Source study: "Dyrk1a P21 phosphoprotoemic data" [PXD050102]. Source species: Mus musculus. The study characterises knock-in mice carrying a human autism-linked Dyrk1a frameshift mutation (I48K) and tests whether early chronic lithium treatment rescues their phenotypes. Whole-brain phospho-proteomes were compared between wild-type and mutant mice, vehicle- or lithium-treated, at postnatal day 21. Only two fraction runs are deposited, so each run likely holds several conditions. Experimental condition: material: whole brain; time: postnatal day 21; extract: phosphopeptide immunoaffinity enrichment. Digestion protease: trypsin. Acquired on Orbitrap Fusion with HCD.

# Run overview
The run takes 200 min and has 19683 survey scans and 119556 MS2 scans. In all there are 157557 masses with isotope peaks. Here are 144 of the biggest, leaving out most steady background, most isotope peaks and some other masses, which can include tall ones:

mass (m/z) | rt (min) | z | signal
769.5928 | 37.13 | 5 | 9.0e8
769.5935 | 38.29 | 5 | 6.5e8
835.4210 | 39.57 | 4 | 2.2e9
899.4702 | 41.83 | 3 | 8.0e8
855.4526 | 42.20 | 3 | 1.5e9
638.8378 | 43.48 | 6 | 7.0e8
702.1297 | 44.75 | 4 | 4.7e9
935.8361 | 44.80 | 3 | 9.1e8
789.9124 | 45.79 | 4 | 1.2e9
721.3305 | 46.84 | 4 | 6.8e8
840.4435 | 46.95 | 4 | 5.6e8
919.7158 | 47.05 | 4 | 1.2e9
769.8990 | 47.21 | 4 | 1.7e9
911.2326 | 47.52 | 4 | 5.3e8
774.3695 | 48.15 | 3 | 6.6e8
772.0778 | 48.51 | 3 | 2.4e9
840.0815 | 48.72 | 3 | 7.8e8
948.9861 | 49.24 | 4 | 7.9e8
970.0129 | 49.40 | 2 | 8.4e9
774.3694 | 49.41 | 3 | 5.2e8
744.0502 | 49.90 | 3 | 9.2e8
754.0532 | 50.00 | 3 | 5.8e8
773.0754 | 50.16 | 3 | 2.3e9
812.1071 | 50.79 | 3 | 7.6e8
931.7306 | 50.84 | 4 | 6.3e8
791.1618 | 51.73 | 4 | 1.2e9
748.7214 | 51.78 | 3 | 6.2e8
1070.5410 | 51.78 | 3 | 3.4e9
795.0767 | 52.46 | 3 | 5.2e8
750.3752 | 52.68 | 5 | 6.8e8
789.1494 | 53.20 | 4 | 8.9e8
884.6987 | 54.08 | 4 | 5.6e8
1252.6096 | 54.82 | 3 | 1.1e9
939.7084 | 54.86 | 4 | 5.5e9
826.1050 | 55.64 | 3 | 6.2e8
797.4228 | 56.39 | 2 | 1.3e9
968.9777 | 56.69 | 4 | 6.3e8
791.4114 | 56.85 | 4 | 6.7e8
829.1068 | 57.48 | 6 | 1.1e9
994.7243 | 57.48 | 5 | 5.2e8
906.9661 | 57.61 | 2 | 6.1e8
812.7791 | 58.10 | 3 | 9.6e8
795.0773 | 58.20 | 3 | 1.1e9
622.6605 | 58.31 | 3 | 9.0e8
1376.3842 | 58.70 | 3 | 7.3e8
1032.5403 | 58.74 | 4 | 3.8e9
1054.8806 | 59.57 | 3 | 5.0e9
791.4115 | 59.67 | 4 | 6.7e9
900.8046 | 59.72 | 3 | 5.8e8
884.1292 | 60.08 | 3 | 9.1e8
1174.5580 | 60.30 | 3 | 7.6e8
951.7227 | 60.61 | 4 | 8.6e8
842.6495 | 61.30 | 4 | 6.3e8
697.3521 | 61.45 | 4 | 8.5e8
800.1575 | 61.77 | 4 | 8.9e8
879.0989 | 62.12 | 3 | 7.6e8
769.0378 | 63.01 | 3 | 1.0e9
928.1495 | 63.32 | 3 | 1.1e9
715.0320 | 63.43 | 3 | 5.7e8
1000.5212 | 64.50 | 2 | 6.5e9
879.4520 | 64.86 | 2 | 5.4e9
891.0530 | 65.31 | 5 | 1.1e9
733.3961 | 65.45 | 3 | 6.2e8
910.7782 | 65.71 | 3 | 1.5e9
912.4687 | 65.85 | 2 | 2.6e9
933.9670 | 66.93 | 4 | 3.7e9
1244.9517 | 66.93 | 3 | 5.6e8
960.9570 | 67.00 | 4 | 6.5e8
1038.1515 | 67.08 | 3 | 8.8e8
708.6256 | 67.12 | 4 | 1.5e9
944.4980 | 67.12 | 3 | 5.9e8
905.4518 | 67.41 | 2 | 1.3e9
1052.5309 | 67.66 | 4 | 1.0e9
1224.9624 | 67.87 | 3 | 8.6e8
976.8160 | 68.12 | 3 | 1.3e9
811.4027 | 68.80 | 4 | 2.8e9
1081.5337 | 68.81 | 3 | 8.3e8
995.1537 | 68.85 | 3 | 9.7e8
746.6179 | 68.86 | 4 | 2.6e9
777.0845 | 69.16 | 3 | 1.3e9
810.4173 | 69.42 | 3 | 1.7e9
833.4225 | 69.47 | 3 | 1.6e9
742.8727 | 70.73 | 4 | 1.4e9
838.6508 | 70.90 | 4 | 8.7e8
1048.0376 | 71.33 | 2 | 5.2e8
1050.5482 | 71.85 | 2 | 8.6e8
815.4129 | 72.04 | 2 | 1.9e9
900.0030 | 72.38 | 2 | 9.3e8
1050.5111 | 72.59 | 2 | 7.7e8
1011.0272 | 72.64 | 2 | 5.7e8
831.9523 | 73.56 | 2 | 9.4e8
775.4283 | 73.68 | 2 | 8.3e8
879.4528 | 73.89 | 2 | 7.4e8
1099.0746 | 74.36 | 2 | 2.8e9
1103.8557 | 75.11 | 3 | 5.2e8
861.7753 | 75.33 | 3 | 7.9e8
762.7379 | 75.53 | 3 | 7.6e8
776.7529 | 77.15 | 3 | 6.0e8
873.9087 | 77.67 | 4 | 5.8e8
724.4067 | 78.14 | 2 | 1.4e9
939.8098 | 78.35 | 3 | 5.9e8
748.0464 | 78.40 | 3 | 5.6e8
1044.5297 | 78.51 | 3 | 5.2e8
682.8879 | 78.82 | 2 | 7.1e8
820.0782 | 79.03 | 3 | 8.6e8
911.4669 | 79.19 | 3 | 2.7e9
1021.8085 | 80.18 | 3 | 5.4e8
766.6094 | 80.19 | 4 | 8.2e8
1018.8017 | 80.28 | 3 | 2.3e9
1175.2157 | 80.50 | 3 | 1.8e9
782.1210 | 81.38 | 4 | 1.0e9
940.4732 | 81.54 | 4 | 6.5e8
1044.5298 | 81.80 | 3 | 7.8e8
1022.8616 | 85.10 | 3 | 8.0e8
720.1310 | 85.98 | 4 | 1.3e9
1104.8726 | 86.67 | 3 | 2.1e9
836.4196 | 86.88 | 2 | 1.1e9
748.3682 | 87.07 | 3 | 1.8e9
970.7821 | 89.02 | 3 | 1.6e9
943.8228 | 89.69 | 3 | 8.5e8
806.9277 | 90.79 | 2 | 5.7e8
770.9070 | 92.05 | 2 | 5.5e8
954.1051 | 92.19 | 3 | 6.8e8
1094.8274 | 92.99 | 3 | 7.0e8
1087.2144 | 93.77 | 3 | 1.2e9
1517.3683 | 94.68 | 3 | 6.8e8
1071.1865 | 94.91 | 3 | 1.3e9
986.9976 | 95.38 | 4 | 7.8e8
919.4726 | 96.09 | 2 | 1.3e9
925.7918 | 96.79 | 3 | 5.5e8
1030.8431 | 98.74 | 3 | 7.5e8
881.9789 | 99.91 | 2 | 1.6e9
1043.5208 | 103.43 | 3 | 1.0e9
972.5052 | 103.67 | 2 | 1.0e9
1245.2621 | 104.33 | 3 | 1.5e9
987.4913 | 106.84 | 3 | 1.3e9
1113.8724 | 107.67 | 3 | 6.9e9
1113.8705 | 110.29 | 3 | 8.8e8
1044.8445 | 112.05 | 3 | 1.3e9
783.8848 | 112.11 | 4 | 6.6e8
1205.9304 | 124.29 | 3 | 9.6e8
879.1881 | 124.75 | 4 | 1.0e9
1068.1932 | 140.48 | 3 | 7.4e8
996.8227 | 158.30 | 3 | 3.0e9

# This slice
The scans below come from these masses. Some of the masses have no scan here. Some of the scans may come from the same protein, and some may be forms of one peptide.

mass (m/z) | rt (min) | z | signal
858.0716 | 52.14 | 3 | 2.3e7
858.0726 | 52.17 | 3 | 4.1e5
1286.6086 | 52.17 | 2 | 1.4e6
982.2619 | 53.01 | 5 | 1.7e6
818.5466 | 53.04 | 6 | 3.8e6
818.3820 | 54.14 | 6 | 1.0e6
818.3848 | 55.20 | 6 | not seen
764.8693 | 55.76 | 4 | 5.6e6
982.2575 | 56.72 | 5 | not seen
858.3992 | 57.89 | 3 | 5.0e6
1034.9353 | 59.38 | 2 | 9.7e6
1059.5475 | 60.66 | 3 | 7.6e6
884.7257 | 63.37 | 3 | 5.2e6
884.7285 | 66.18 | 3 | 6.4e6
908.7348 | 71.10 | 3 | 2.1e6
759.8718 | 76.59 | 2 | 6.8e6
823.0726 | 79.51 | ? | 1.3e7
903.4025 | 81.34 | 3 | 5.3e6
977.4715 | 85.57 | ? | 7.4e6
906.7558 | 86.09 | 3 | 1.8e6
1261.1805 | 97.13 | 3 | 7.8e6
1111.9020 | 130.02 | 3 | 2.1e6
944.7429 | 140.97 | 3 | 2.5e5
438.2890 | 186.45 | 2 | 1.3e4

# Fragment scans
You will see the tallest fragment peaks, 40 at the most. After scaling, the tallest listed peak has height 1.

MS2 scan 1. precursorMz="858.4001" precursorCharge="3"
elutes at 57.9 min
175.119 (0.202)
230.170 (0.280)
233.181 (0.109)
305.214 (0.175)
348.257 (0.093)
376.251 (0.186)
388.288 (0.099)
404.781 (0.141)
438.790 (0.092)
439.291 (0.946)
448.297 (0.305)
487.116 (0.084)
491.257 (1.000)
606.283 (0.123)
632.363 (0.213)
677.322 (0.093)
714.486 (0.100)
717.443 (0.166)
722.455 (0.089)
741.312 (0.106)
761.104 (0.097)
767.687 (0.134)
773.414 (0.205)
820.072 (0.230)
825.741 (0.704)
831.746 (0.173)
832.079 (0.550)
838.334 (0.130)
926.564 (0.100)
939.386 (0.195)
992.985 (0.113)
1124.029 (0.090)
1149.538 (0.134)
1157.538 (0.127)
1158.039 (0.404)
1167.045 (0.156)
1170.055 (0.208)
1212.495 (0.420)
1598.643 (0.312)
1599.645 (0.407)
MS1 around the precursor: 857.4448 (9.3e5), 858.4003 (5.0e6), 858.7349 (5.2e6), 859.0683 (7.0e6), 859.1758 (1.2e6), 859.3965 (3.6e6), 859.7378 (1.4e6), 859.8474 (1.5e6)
Possible peptides:
1. (tmtpro)-AK(tmtpro)S(ph)PSSDSWTC(cam)ADASTGR picked at isotope +1 [55%]
2. (tmtpro)-AK(tmtpro)SPSS(ph)DSWTC(cam)ADASTGR picked at isotope +1 [20%]
3. (tmtpro)-AK(tmtpro)SPS(ph)SDSWTC(cam)ADASTGR picked at isotope +1 [10%]
From: ADP-ribosylation factor GTPase-activating protein 1 (Arfgap1, Q9EPJ9)
Interpreted peaks for the leading candidate:
ion	m/z
y1+	175.119
whole tag	305.214
a1+	348.257
b1+	376.251
b2++	404.781
b3-H3PO4++	439.291
y5+	491.257
y6+	606.283
b7-H3PO4++	632.363
y7+	677.322

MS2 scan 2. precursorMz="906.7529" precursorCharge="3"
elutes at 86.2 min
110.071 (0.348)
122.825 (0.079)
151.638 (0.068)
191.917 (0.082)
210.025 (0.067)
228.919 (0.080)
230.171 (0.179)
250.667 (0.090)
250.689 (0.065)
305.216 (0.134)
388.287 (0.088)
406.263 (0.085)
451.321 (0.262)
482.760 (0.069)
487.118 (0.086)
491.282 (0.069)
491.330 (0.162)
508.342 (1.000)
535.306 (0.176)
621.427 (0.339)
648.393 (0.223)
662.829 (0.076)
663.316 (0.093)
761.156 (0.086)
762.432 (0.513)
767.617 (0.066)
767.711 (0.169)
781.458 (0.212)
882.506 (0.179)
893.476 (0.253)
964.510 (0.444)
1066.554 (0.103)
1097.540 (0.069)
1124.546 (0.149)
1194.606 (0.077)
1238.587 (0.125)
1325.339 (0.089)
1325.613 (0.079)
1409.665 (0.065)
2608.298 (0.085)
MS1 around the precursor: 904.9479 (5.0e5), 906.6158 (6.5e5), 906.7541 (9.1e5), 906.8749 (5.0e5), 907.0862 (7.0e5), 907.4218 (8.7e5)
Possible peptides:
1. (tmtpro)-TELNMAC(cam)NSTQS(ph)DTC(cam)LGK(tmtpro) [95%]
From: Voltage-gated potassium channel KCNC2 (Kcnc2, Q14B80)
Interpreted peaks:
ion	m/z
whole tag	305.216
b1+	406.263
y1+	451.321
y2+	508.342
b2+	535.306
y3+	621.427
b3+	648.393
b4+	762.432
y4+	781.458
y5+	882.506
b5+	893.476
b6+	964.510
y7-H3PO4+	1066.554
b7+	1124.546
y8-H3PO4+	1194.606
b8+	1238.587
b9+	1325.613

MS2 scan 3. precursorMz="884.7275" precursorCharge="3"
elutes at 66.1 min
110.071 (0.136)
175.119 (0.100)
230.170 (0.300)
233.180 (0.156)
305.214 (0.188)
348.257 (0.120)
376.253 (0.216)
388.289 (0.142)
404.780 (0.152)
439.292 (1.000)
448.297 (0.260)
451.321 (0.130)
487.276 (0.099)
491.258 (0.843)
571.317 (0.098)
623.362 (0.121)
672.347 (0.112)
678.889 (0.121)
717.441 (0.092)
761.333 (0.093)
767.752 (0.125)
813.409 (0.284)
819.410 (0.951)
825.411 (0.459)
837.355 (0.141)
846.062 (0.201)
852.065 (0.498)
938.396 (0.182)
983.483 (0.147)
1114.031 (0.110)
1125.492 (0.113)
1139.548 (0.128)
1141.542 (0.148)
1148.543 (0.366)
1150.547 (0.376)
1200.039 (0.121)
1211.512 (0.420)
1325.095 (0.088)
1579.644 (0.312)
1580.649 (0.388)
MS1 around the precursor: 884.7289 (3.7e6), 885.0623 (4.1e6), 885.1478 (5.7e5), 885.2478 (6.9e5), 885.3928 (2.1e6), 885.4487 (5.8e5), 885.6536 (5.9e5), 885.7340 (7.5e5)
Possible peptides:
1. (tmtpro)-AK(tmtpro)S(ph)PS(ph)SDSWTC(cam)ADASTGR [90%]
2. (tmtpro)-AK(tmtpro)S(ph)PSS(ph)DSWTC(cam)ADASTGR [5%]
From: ADP-ribosylation factor GTPase-activating protein 1 (Arfgap1, Q9EPJ9)
Interpreted peaks for the leading candidate:
ion	m/z
y1+	175.119
whole tag	305.214
a1+	348.257
b1+	376.253
b2++	404.780
b3-H3PO4++	439.292
y5+	491.258
b5-H3PO4++	571.317
b7-H3PO4++	672.347
y8+	837.355
prec-H3PO4+++	852.065
y9+	938.396
y11+	1211.512
y15-H3PO4+	1579.644
y15-H3PO4+ 13C	1580.649

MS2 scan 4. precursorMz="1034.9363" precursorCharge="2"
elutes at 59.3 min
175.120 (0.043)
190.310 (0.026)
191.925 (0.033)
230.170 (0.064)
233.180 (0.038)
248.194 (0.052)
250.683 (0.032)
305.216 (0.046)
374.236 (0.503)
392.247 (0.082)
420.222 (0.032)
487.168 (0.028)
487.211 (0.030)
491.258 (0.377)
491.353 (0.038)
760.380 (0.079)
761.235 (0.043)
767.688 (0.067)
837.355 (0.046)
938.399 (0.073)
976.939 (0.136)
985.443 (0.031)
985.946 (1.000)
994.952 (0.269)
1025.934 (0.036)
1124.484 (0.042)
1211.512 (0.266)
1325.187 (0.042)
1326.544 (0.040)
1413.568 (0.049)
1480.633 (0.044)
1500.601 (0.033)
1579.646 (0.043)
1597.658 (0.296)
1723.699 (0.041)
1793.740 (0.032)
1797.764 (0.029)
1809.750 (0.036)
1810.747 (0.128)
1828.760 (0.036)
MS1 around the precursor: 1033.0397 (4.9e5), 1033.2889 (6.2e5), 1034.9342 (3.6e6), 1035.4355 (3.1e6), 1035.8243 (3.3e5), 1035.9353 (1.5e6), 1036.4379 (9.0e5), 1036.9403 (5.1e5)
Against scan 3, this peptide measures about 583.30 Da lighter. Shared peaks include that scan's y1+, y5+, y8+, y9+ and y11+.
Possible peptides:
1. (tmtpro)-S(ph)PSSDSWTC(cam)ADASTGR [99%]
From: ADP-ribosylation factor GTPase-activating protein 1 (Arfgap1, Q9EPJ9)
Interpreted peaks:
ion	m/z
y1+	175.120
whole tag	305.216
y4+	420.222
y5+	491.258
b5-H3PO4+	760.380
y8+	837.355
y9+	938.399
prec-H3PO4++	985.946
prec-H2O++	1025.934
y10+	1124.484
y11+	1211.512
y12+	1326.544
y13+	1413.568
b11-H3PO4+	1480.633
y14+	1500.601
y15-H2O+	1579.646
y15+	1597.658

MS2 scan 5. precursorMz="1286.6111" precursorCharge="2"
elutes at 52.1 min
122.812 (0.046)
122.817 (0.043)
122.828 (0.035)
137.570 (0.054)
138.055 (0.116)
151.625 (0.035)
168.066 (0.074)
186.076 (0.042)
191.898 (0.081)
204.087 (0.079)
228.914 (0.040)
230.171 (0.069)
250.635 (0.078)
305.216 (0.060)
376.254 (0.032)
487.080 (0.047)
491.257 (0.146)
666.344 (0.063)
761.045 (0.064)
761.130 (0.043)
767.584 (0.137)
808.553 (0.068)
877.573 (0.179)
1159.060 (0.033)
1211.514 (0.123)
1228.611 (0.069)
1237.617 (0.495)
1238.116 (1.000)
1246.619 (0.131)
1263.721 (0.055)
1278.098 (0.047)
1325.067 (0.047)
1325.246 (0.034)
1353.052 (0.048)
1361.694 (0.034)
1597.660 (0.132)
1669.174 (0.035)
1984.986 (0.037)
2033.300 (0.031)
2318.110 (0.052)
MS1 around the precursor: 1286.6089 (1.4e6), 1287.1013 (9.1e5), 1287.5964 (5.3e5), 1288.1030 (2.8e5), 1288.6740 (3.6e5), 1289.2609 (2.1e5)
Against scan 3, the neutral mass is about 79.95 Da lighter. Shared peaks include that scan's b1+, y5+ and y11+.
Possible peptides:
1. (tmtpro)-AK(tmtpro)S(ph)PSSDSWTC(cam)ADASTGR [90%]
From: ADP-ribosylation factor GTPase-activating protein 1 (Arfgap1, Q9EPJ9)
Interpreted peaks:
ion	m/z
whole tag	305.216
b1+	376.254
y5+	491.257
b2+	808.553
b3-H3PO4+	877.573
y11+	1211.514
prec-H3PO4++	1237.617
prec-H3PO4++ 13C	1238.116
b7-H3PO4+	1263.721
prec-NH3++	1278.098
b7+	1361.694
y15+	1597.660

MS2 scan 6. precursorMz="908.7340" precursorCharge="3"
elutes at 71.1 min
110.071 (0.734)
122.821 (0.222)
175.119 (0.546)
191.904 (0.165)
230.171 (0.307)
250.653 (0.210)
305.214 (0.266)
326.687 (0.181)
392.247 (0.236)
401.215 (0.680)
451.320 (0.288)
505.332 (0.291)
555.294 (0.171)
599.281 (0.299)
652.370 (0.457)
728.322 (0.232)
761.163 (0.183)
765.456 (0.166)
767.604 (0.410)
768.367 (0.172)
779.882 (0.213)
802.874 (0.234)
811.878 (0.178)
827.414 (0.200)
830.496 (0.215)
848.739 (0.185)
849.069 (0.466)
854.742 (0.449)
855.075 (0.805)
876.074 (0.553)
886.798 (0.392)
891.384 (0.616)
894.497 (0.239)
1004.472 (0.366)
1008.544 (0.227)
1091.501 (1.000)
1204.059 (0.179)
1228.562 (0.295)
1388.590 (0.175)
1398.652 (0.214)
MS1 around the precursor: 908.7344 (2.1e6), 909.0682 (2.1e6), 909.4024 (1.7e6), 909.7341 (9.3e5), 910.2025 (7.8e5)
Possible peptides:
1. (tmtpro)-SLM(ox)LENTEC(cam)HSIYEES(ph)PER [99%]
From: WD repeat-containing protein 47 (Wdr47, Q8CGF6)
Interpreted peaks:
ion	m/z
immonium H	110.071
y1+	175.119
whole tag	305.214
b1+	392.247
y3+	401.215
b2+	505.332
y5-H3PO4+	599.281
b3+	652.370
y6-H3PO4+	728.322
b4+	765.456
b10++	768.367
b11-H2O++	802.874
b11++	811.878
b5-CH4SO+	830.496
prec-H3PO4+++	876.074
y7-H3PO4+	891.384
b5+	894.497
y8-H3PO4+	1004.472
b6+	1008.544
y9-H3PO4+	1091.501
y10-H3PO4+	1228.562
y11-H3PO4+	1388.590
b9+	1398.652

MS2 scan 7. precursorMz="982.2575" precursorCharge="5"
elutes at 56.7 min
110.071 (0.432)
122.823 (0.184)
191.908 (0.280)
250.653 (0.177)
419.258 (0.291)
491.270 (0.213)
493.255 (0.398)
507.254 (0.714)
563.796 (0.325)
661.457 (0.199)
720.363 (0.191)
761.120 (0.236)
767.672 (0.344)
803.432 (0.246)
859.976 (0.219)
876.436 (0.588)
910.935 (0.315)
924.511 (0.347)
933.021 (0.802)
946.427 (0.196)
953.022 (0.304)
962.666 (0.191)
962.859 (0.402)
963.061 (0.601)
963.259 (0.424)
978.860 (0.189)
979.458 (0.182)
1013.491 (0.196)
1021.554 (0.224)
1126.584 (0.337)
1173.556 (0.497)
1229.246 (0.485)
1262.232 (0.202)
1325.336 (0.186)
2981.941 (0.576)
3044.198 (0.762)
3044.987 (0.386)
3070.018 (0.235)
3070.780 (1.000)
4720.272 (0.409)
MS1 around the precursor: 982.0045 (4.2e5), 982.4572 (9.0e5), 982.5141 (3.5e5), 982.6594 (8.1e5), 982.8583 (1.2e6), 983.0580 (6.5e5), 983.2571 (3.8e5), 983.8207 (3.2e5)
Possible peptides:
1. (tmtpro)-NPGSTN(deam)HIPFHEDS(ph)PC(cam)GSQNSSEHSVIK(tmtpro)PSPGDSSGNLSR picked at isotope +1 [90%]
From: WD repeat-containing protein 47 (Wdr47, Q8CGF6)
Interpreted peaks:
ion	m/z
immonium H	110.071
b1+	419.258
b7++	507.254
b8++	563.796
y7+	720.363
y13++	803.432
y14++	859.976
b6+	876.436
b14-H3PO4++	910.935
y16++	953.022
b7+	1013.491
y17++	1021.554
b8+	1126.584
y12+	1173.556

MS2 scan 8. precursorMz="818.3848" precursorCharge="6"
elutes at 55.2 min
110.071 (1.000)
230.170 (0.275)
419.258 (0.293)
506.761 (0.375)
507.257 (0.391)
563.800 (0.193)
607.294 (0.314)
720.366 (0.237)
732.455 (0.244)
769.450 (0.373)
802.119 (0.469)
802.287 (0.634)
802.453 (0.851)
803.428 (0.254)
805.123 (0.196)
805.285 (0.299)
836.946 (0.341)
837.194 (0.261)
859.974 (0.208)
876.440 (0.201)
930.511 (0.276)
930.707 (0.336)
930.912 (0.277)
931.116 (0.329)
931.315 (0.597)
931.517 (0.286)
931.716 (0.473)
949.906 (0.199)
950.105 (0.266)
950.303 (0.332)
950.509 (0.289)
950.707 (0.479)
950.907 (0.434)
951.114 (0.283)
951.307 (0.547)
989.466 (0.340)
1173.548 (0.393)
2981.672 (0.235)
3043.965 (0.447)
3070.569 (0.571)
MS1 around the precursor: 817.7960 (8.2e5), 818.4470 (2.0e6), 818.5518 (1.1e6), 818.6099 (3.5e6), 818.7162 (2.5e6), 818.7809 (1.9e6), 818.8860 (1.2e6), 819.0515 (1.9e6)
Possible peptides:
1. (tmtpro)-NPGSTNHIPFHEDS(ph)PC(cam)GSQNSSEHSVIK(tmtpro)PSPGDSSGNLSR [25%]
2. (tmtpro)-NPGS(ph)TNHIPFHEDSPC(cam)GSQNSSEHSVIK(tmtpro)PSPGDSSGNLSR [5%]
3. (tmtpro)-NPGSTNHIPFHEDSPC(cam)GSQNSS(ph)EHSVIK(tmtpro)PSPGDSSGNLSR [5%]
4. (tmtpro)-NPGSTNHIPFHEDSPC(cam)GS(ph)QNSSEHSVIK(tmtpro)PSPGDSSGNLSR [5%]
From: WD repeat-containing protein 47 (Wdr47, Q8CGF6), if the peptide is right
Interpreted peaks for the leading candidate:
ion	m/z
immonium H	110.071
b1+	419.258
b7++	506.761
y7+	720.366
y13++	803.428
y14++	859.974
b14-NH3++	950.907
y10+	989.466
y12+	1173.548

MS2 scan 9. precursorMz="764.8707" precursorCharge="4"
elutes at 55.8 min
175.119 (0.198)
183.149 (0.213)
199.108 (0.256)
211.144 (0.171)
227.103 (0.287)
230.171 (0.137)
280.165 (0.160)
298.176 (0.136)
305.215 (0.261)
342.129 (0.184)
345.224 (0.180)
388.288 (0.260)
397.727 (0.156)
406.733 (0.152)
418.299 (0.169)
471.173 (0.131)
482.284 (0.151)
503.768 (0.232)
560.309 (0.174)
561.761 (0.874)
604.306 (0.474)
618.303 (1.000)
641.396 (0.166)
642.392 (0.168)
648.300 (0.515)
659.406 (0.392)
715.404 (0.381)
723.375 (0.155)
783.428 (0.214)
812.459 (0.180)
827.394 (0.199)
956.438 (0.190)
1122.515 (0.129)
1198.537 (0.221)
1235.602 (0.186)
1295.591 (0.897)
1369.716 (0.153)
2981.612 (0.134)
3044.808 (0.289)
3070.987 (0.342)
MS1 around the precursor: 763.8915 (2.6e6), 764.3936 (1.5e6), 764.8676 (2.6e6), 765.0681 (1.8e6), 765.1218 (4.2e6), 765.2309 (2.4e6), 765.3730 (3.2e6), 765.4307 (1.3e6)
Possible peptides:
1. (tmtpro)-ISHTS(ph)PDIPLSTQPGGQENC(cam)AHAVR [75%]
2. (tmtpro)-ISHT(ph)SPDIPLSTQPGGQENC(cam)AHAVR [20%]
From: Synaptotagmin-9 (Syt9, Q9R0N9)
Interpreted peaks for the leading candidate:
ion	m/z
y1+	175.119
IP-CO internal	183.149
IP internal	211.144
PLS-H2O internal	280.165
PLS internal	298.176
whole tag	305.215
y3+	345.224
b5-H3PO4++	406.733
b1+	418.299
y4+	482.284
b7++	561.761
b8++	618.303
b3+	642.392
y12++	648.300
b10++	723.375
b5-H3PO4+	812.459
y7+	827.394
y8+	956.438
b7+	1122.515
y11+	1198.537
b8+	1235.602
y12+	1295.591

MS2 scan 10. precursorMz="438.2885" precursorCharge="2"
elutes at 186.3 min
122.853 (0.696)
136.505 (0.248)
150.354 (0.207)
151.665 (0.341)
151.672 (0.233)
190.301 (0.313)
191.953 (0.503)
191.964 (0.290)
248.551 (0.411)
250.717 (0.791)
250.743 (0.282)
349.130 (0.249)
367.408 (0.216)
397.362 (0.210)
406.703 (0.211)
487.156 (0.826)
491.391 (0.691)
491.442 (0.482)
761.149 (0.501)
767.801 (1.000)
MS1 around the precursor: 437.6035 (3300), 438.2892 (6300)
Possible peptides: unknown

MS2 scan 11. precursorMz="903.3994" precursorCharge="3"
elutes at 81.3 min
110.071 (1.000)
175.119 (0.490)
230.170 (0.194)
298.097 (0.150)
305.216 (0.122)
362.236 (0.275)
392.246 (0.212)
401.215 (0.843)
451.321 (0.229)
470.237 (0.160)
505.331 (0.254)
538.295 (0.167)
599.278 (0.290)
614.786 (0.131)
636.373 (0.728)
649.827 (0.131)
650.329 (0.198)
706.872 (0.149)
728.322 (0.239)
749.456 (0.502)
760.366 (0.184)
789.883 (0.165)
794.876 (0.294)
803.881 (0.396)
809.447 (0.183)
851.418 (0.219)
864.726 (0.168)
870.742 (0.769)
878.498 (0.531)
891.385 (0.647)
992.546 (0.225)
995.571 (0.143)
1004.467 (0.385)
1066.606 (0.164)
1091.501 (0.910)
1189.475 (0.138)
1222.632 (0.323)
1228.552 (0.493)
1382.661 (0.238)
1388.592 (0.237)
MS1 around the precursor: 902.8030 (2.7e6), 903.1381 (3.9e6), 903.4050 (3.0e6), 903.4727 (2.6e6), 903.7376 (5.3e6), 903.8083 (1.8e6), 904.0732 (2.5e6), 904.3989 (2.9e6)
Against scan 6, the neutral mass is about 16.00 Da lighter. Shared peaks include that scan's b1+, b2+, y1+ and y3+. Moved by the same mass: scan 6's b3+ to 636.373, b4+ to 749.456, b5+ to 878.498, b6+ to 992.546, b9+ to 1382.661.
Possible peptides:
1. (tmtpro)-SLMLENTEC(cam)HSIYEES(ph)PER [99%]
From: WD repeat-containing protein 47 (Wdr47, Q8CGF6)
Interpreted peaks:
ion	m/z
immonium H	110.071
y1+	175.119
C(cam)H internal	298.097
whole tag	305.216
b1+	392.246
y3+	401.215
y4-H3PO4+	470.237
b2+	505.331
y5-H3PO4+	599.278
y10-H3PO4++	614.786
b3+	636.373
y6-H3PO4+	728.322
b4+	749.456
b10++	760.366
b11-H2O++	794.876
b11++	803.881
b12-H2O++	851.418
prec-H3PO4+++	870.742
b5+	878.498
y7-H3PO4+	891.385
b6+	992.546
y8-H3PO4+	1004.467
y9-H3PO4+	1091.501
y9+	1189.475
b8+	1222.632
y10-H3PO4+	1228.552
b9+	1382.661
y11-H3PO4+	1388.592

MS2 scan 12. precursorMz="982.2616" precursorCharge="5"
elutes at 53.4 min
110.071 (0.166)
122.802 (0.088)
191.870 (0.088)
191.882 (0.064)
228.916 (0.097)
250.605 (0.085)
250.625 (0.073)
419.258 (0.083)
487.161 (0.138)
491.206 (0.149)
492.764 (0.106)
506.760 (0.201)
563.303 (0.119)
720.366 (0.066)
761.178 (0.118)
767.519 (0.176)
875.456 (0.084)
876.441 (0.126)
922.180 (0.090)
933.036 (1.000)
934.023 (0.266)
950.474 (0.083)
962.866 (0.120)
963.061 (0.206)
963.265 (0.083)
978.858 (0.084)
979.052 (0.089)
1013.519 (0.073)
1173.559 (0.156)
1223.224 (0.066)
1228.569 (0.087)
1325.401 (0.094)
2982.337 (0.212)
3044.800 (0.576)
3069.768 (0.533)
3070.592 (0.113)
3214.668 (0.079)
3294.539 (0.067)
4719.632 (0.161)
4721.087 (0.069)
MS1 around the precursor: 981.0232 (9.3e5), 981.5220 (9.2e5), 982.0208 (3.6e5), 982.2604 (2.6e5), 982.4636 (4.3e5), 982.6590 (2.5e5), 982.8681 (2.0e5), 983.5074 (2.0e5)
Possible peptides:
1. (tmtpro)-NPGSTNHIPFHEDS(ph)PC(cam)GSQNSSEHSVIK(tmtpro)PSPGDSSGNLSR picked at isotope +2 [25%]
2. (tmtpro)-NPGSTNHIPFHEDS(ph)PC(cam)GSQN(deam)SSEHSVIK(tmtpro)PSPGDSSGNLSR picked at isotope +1 [5%]
3. (tmtpro)-NPGSTNHIPFHEDSPC(cam)GSQNSSEHS(ph)VIK(tmtpro)PSPGDSSGNLSR picked at isotope +2 [5%]
4. (tmtpro)-NPGSTNHIPFHEDSPC(cam)GSQNSS(ph)EHSVIK(tmtpro)PSPGDSSGNLSR picked at isotope +2 [5%]
From: WD repeat-containing protein 47 (Wdr47, Q8CGF6), if the peptide is right
Interpreted peaks for the leading candidate:
ion	m/z
immonium H	110.071
b1+	419.258
b7++	506.760
b8++	563.303
y7+	720.366
b6+	875.456
y12+	1173.559

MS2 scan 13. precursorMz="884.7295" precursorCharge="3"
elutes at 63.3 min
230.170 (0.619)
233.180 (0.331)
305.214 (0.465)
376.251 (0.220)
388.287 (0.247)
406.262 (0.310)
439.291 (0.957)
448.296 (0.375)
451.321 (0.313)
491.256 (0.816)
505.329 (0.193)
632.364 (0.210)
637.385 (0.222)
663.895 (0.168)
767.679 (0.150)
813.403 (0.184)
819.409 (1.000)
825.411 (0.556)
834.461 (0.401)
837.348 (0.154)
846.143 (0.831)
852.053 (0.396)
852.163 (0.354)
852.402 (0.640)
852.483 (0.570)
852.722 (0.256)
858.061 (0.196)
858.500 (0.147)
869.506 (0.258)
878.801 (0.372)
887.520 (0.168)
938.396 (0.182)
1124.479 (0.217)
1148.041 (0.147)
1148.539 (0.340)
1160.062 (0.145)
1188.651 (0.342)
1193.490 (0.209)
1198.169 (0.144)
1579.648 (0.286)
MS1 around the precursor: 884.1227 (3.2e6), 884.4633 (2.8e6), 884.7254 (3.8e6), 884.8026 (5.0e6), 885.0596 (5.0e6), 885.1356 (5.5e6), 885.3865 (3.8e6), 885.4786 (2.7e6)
The same precursor as scan 3, but 3 min earlier. A modification may sit on another residue here, which would move the fragments between the two sites. Shared peaks include scan 3's b1+, y5+, y8+ and y9+.
Possible peptides:
1. (tmtpro)-AK(tmtpro)S(ph)PSSDS(ph)WTC(cam)ADASTGR [80%]
From: ADP-ribosylation factor GTPase-activating protein 1 (Arfgap1, Q9EPJ9), if the peptide is right
Interpreted peaks:
ion	m/z
whole tag	305.214
b1+	376.251
b3-H3PO4++	439.291
y5+	491.256
b7-H3PO4++	632.364
y8+	837.348
y9+	938.396
y10+	1124.479
y11-H3PO4+	1193.490
y15-H3PO4+	1579.648

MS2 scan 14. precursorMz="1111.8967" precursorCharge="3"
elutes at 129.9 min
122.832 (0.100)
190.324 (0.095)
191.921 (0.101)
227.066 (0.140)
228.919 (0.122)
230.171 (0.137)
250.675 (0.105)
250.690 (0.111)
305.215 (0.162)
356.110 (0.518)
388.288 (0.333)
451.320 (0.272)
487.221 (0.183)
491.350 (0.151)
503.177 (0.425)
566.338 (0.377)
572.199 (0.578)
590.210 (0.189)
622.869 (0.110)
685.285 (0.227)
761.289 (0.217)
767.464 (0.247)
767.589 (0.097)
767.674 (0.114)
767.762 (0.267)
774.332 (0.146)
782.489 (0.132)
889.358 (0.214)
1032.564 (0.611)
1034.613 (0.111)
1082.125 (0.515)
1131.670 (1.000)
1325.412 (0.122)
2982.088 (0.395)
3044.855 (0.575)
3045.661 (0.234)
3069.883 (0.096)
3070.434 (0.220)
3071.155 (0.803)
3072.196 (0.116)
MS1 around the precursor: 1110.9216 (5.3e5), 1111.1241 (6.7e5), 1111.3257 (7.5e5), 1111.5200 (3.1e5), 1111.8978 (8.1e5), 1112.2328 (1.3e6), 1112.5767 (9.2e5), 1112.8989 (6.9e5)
Possible peptides:
1. (ac)-S(ph)DEFSLADALPEQSSAK(tmtpro)PPAVTNTK(tmtpro) [99%]
From: MAPK-interacting and spindle-stabilizing protein-like (Mapk1ip1l, Q8BH93)
Interpreted peaks:
ion	m/z
b2-H3PO4+	227.066
whole tag	305.215
b3-H3PO4+	356.110
y1+	451.320
b4-H3PO4+	503.177
y8++	566.338
b5-H3PO4+	590.210
y4+	767.464
b7-H3PO4+	774.332
y9++	782.489
b8-H3PO4+	889.358
y7+	1034.613
y15++	1082.125
y8+	1131.670

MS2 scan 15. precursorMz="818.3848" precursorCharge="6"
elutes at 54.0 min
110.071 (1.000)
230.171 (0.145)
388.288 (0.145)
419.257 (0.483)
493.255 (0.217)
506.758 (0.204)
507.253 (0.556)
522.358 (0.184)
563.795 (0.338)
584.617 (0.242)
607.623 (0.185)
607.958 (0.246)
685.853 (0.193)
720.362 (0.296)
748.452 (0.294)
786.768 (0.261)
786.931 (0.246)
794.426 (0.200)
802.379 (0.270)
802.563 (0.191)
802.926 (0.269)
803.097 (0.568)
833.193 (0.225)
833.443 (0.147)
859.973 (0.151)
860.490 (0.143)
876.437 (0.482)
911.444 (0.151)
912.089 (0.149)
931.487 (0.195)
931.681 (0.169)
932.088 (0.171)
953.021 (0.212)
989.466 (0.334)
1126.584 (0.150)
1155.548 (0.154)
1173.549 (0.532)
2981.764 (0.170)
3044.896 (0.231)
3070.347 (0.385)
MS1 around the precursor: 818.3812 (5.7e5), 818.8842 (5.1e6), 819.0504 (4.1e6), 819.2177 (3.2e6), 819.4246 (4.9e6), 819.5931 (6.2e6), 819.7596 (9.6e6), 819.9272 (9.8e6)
Possible peptides:
1. (tmtpro)-NPGSTNHIPFHEDS(ph)PC(cam)GSQNSSEHSVIK(tmtpro)PSPGDSSGNLSR [30%]
2. (tmtpro)-NPGSTNHIPFHEDSPC(cam)GSQNSS(ph)EHSVIK(tmtpro)PSPGDSSGNLSR [5%]
3. (tmtpro)-NPGSTNHIPFHEDSPC(cam)GS(ph)QNSSEHSVIK(tmtpro)PSPGDSSGNLSR [5%]
4. (tmtpro)-NPGSTNHIPFHEDSPC(cam)GSQNS(ph)SEHSVIK(tmtpro)PSPGDSSGNLSR [5%]
From: WD repeat-containing protein 47 (Wdr47, Q8CGF6), if the peptide is right
Interpreted peaks for the leading candidate:
ion	m/z
immonium H	110.071
b1+	419.257
b7++	506.758
y7+	720.362
y13-H2O++	794.426
y14++	859.973
y16++	953.021
y10+	989.466
y12-H2O+	1155.548
y12+	1173.549

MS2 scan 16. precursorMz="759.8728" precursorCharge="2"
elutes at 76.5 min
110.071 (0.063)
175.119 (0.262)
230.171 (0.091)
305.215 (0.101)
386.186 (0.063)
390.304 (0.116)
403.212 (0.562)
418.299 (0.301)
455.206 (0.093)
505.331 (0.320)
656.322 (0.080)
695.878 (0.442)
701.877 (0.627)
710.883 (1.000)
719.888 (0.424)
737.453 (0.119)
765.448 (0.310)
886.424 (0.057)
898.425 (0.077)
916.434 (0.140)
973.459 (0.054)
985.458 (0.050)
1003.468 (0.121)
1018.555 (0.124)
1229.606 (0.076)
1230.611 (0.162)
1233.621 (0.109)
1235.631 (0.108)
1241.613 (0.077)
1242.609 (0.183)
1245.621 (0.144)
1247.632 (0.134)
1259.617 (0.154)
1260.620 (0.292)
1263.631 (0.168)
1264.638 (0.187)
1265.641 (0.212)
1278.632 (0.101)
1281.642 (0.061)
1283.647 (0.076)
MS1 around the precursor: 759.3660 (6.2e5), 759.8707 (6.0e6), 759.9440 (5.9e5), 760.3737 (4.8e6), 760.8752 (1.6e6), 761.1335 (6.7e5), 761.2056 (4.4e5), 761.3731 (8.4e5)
Possible peptides:
1. (tmtpro)-LSPYPSS(ph)PMR [90%]
2. (tmtpro)-LSPYPS(ph)SPMR [10%]
From: WD repeat-containing protein 47 (Wdr47, Q8CGF6)
Interpreted peaks for the leading candidate:
ion	m/z
y1+	175.119
whole tag	305.215
y3-NH3+	386.186
a1+	390.304
y3+	403.212
b1+	418.299
b2+	505.331
y6-H3PO4+	656.322
prec-H3PO4++	710.883
a4+	737.453
b4+	765.448
y8-H3PO4+	916.434
y9-H3PO4+	1003.468
b7-H3PO4+	1018.555

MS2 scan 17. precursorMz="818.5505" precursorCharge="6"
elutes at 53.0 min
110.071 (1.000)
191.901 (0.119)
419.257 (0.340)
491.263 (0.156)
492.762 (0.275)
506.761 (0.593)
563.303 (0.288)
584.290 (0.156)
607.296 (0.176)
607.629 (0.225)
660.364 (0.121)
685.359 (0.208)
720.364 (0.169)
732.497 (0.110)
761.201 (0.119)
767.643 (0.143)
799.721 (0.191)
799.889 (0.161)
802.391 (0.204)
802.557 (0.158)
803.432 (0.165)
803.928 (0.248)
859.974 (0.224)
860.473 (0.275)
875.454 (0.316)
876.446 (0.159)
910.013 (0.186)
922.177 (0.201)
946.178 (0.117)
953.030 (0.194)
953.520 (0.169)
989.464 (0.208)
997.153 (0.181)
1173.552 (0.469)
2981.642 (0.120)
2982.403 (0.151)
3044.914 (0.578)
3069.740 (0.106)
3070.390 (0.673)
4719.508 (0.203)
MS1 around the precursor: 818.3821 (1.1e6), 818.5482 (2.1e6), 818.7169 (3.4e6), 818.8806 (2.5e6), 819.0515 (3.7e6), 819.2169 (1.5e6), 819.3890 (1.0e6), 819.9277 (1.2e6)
Possible peptides:
1. (tmtpro)-NPGSTNHIPFHEDS(ph)PC(cam)GSQNSSEHSVIK(tmtpro)PSPGDSSGNLSR picked at isotope +1 [50%]
2. (tmtpro)-NPGSTNHIPFHEDSPC(cam)GSQNSS(ph)EHSVIK(tmtpro)PSPGDSSGNLSR picked at isotope +1 [10%]
3. (tmtpro)-NPGSTNHIPFHEDSPC(cam)GS(ph)QNSSEHSVIK(tmtpro)PSPGDSSGNLSR picked at isotope +1 [10%]
4. (tmtpro)-NPGSTNHIPFHEDSPC(cam)GSQNS(ph)SEHSVIK(tmtpro)PSPGDSSGNLSR picked at isotope +1 [10%]
From: WD repeat-containing protein 47 (Wdr47, Q8CGF6), if the peptide is right
Interpreted peaks for the leading candidate:
ion	m/z
immonium H	110.071
b1+	419.257
b7++	506.761
b8++	563.303
b13+++	584.290
b4+	660.364
b10++	685.359
y7+	720.364
y38^6	732.497
y13++	803.432
y13++ 13C	803.928
y14++	859.974
y14++ 13C	860.473
b6+	875.454
y16++	953.030
y10+	989.464
y12+	1173.552

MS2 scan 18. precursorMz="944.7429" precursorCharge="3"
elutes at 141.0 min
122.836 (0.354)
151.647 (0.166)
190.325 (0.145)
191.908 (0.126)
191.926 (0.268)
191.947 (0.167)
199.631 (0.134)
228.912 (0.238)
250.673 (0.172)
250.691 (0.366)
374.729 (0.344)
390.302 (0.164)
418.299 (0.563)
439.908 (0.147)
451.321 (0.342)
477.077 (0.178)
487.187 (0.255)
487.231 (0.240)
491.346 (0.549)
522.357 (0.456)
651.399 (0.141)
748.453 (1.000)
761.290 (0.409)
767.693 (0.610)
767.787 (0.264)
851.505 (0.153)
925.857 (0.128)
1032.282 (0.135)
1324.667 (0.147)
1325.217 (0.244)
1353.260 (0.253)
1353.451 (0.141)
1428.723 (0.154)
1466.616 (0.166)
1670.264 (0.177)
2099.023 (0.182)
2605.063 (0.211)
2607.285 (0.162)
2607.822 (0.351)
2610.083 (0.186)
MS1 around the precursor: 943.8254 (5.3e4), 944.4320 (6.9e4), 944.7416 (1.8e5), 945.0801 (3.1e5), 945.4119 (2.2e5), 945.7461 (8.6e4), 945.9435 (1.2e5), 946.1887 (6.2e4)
Possible peptides:
1. (tmtpro)-LPYS(ph)DGY(ph)SDASDDSFPEAK(tmtpro) [15%]
2. (tmtpro)-LPY(ph)S(ph)DGYSDASDDSFPEAK(tmtpro) [10%]
3. (tmtpro)-LPYS(ph)DGYS(ph)DASDDSFPEAK(tmtpro) [10%]
4. (tmtpro)-LPYS(ph)DGYSDAS(ph)DDSFPEAK(tmtpro) [10%]
From: CTP synthase 2 (Ctps2, P70303), if the peptide is right
Interpreted peaks for the leading candidate:
ion	m/z
y4++	374.729
a1+	390.302
b1+	418.299
y1+	451.321
y2+	522.357
y3+	651.399
y4+	748.453

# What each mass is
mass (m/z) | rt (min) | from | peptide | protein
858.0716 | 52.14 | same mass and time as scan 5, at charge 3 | (tmtpro)-AK(tmtpro)S(ph)PSSDSWTC(cam)ADASTGR | Arfgap1
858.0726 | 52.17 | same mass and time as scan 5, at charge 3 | (tmtpro)-AK(tmtpro)S(ph)PSSDSWTC(cam)ADASTGR | Arfgap1
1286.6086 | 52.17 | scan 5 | (tmtpro)-AK(tmtpro)S(ph)PSSDSWTC(cam)ADASTGR | Arfgap1
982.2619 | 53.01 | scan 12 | (tmtpro)-NPGSTNHIPFHEDS(ph)PC(cam)GSQNSSEHSVIK(tmtpro)PSPGDSSGNLSR picked at isotope +2 (only a guess) | Wdr47, if the peptide is right
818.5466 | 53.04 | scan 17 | (tmtpro)-NPGSTNHIPFHEDS(ph)PC(cam)GSQNSSEHSVIK(tmtpro)PSPGDSSGNLSR picked at isotope +1 (only a guess) | Wdr47, if the peptide is right
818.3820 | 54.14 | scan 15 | (tmtpro)-NPGSTNHIPFHEDS(ph)PC(cam)GSQNSSEHSVIK(tmtpro)PSPGDSSGNLSR (only a guess) | Wdr47, if the peptide is right
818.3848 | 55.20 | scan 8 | (tmtpro)-NPGSTNHIPFHEDS(ph)PC(cam)GSQNSSEHSVIK(tmtpro)PSPGDSSGNLSR (only a guess) | Wdr47, if the peptide is right
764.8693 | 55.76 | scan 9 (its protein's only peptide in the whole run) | (tmtpro)-ISHTS(ph)PDIPLSTQPGGQENC(cam)AHAVR (site uncertain) | Syt9 (rests on one peptide)
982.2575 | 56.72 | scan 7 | (tmtpro)-NPGSTN(deam)HIPFHEDS(ph)PC(cam)GSQNSSEHSVIK(tmtpro)PSPGDSSGNLSR picked at isotope +1 | Wdr47
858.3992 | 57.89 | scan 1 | (tmtpro)-AK(tmtpro)S(ph)PSSDSWTC(cam)ADASTGR picked at isotope +1 (site uncertain) | Arfgap1
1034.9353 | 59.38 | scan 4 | (tmtpro)-S(ph)PSSDSWTC(cam)ADASTGR | Arfgap1
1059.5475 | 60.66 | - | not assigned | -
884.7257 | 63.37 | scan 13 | (tmtpro)-AK(tmtpro)S(ph)PSSDS(ph)WTC(cam)ADASTGR (uncertain) | Arfgap1, if the peptide is right
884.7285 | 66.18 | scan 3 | (tmtpro)-AK(tmtpro)S(ph)PS(ph)SDSWTC(cam)ADASTGR (site uncertain) | Arfgap1
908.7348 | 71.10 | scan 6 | (tmtpro)-SLM(ox)LENTEC(cam)HSIYEES(ph)PER | Wdr47
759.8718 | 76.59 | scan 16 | (tmtpro)-LSPYPSS(ph)PMR (site uncertain) | Wdr47
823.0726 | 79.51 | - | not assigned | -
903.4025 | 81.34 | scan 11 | (tmtpro)-SLMLENTEC(cam)HSIYEES(ph)PER | Wdr47
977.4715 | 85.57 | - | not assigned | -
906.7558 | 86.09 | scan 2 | (tmtpro)-TELNMAC(cam)NSTQS(ph)DTC(cam)LGK(tmtpro) | Kcnc2
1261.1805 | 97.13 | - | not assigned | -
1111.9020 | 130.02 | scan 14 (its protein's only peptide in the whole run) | (ac)-S(ph)DEFSLADALPEQSSAK(tmtpro)PPAVTNTK(tmtpro) | Mapk1ip1l (rests on one peptide)
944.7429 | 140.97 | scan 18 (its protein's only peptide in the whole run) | (tmtpro)-LPYS(ph)DGY(ph)SDASDDSFPEAK(tmtpro) (only a guess) | Ctps2, if the peptide is right (rests on one peptide)
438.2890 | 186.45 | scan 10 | not assigned | -

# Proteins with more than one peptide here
- Scans 1, 3, 4 and 5: 2 peptides of ADP-ribosylation factor GTPase-activating protein 1 (Arfgap1, Q9EPJ9). These scans cover residues 340-357 of its 414 residues. Scan 13 may belong here too.
- Scans 6, 7, 11 and 16: 3 peptides of WD repeat-containing protein 47 (Wdr47, Q8CGF6). These scans cover residues 291-300, 359-377 and 546-585 of its 920 residues. Scans 8, 12, 15 and 17 may belong here too.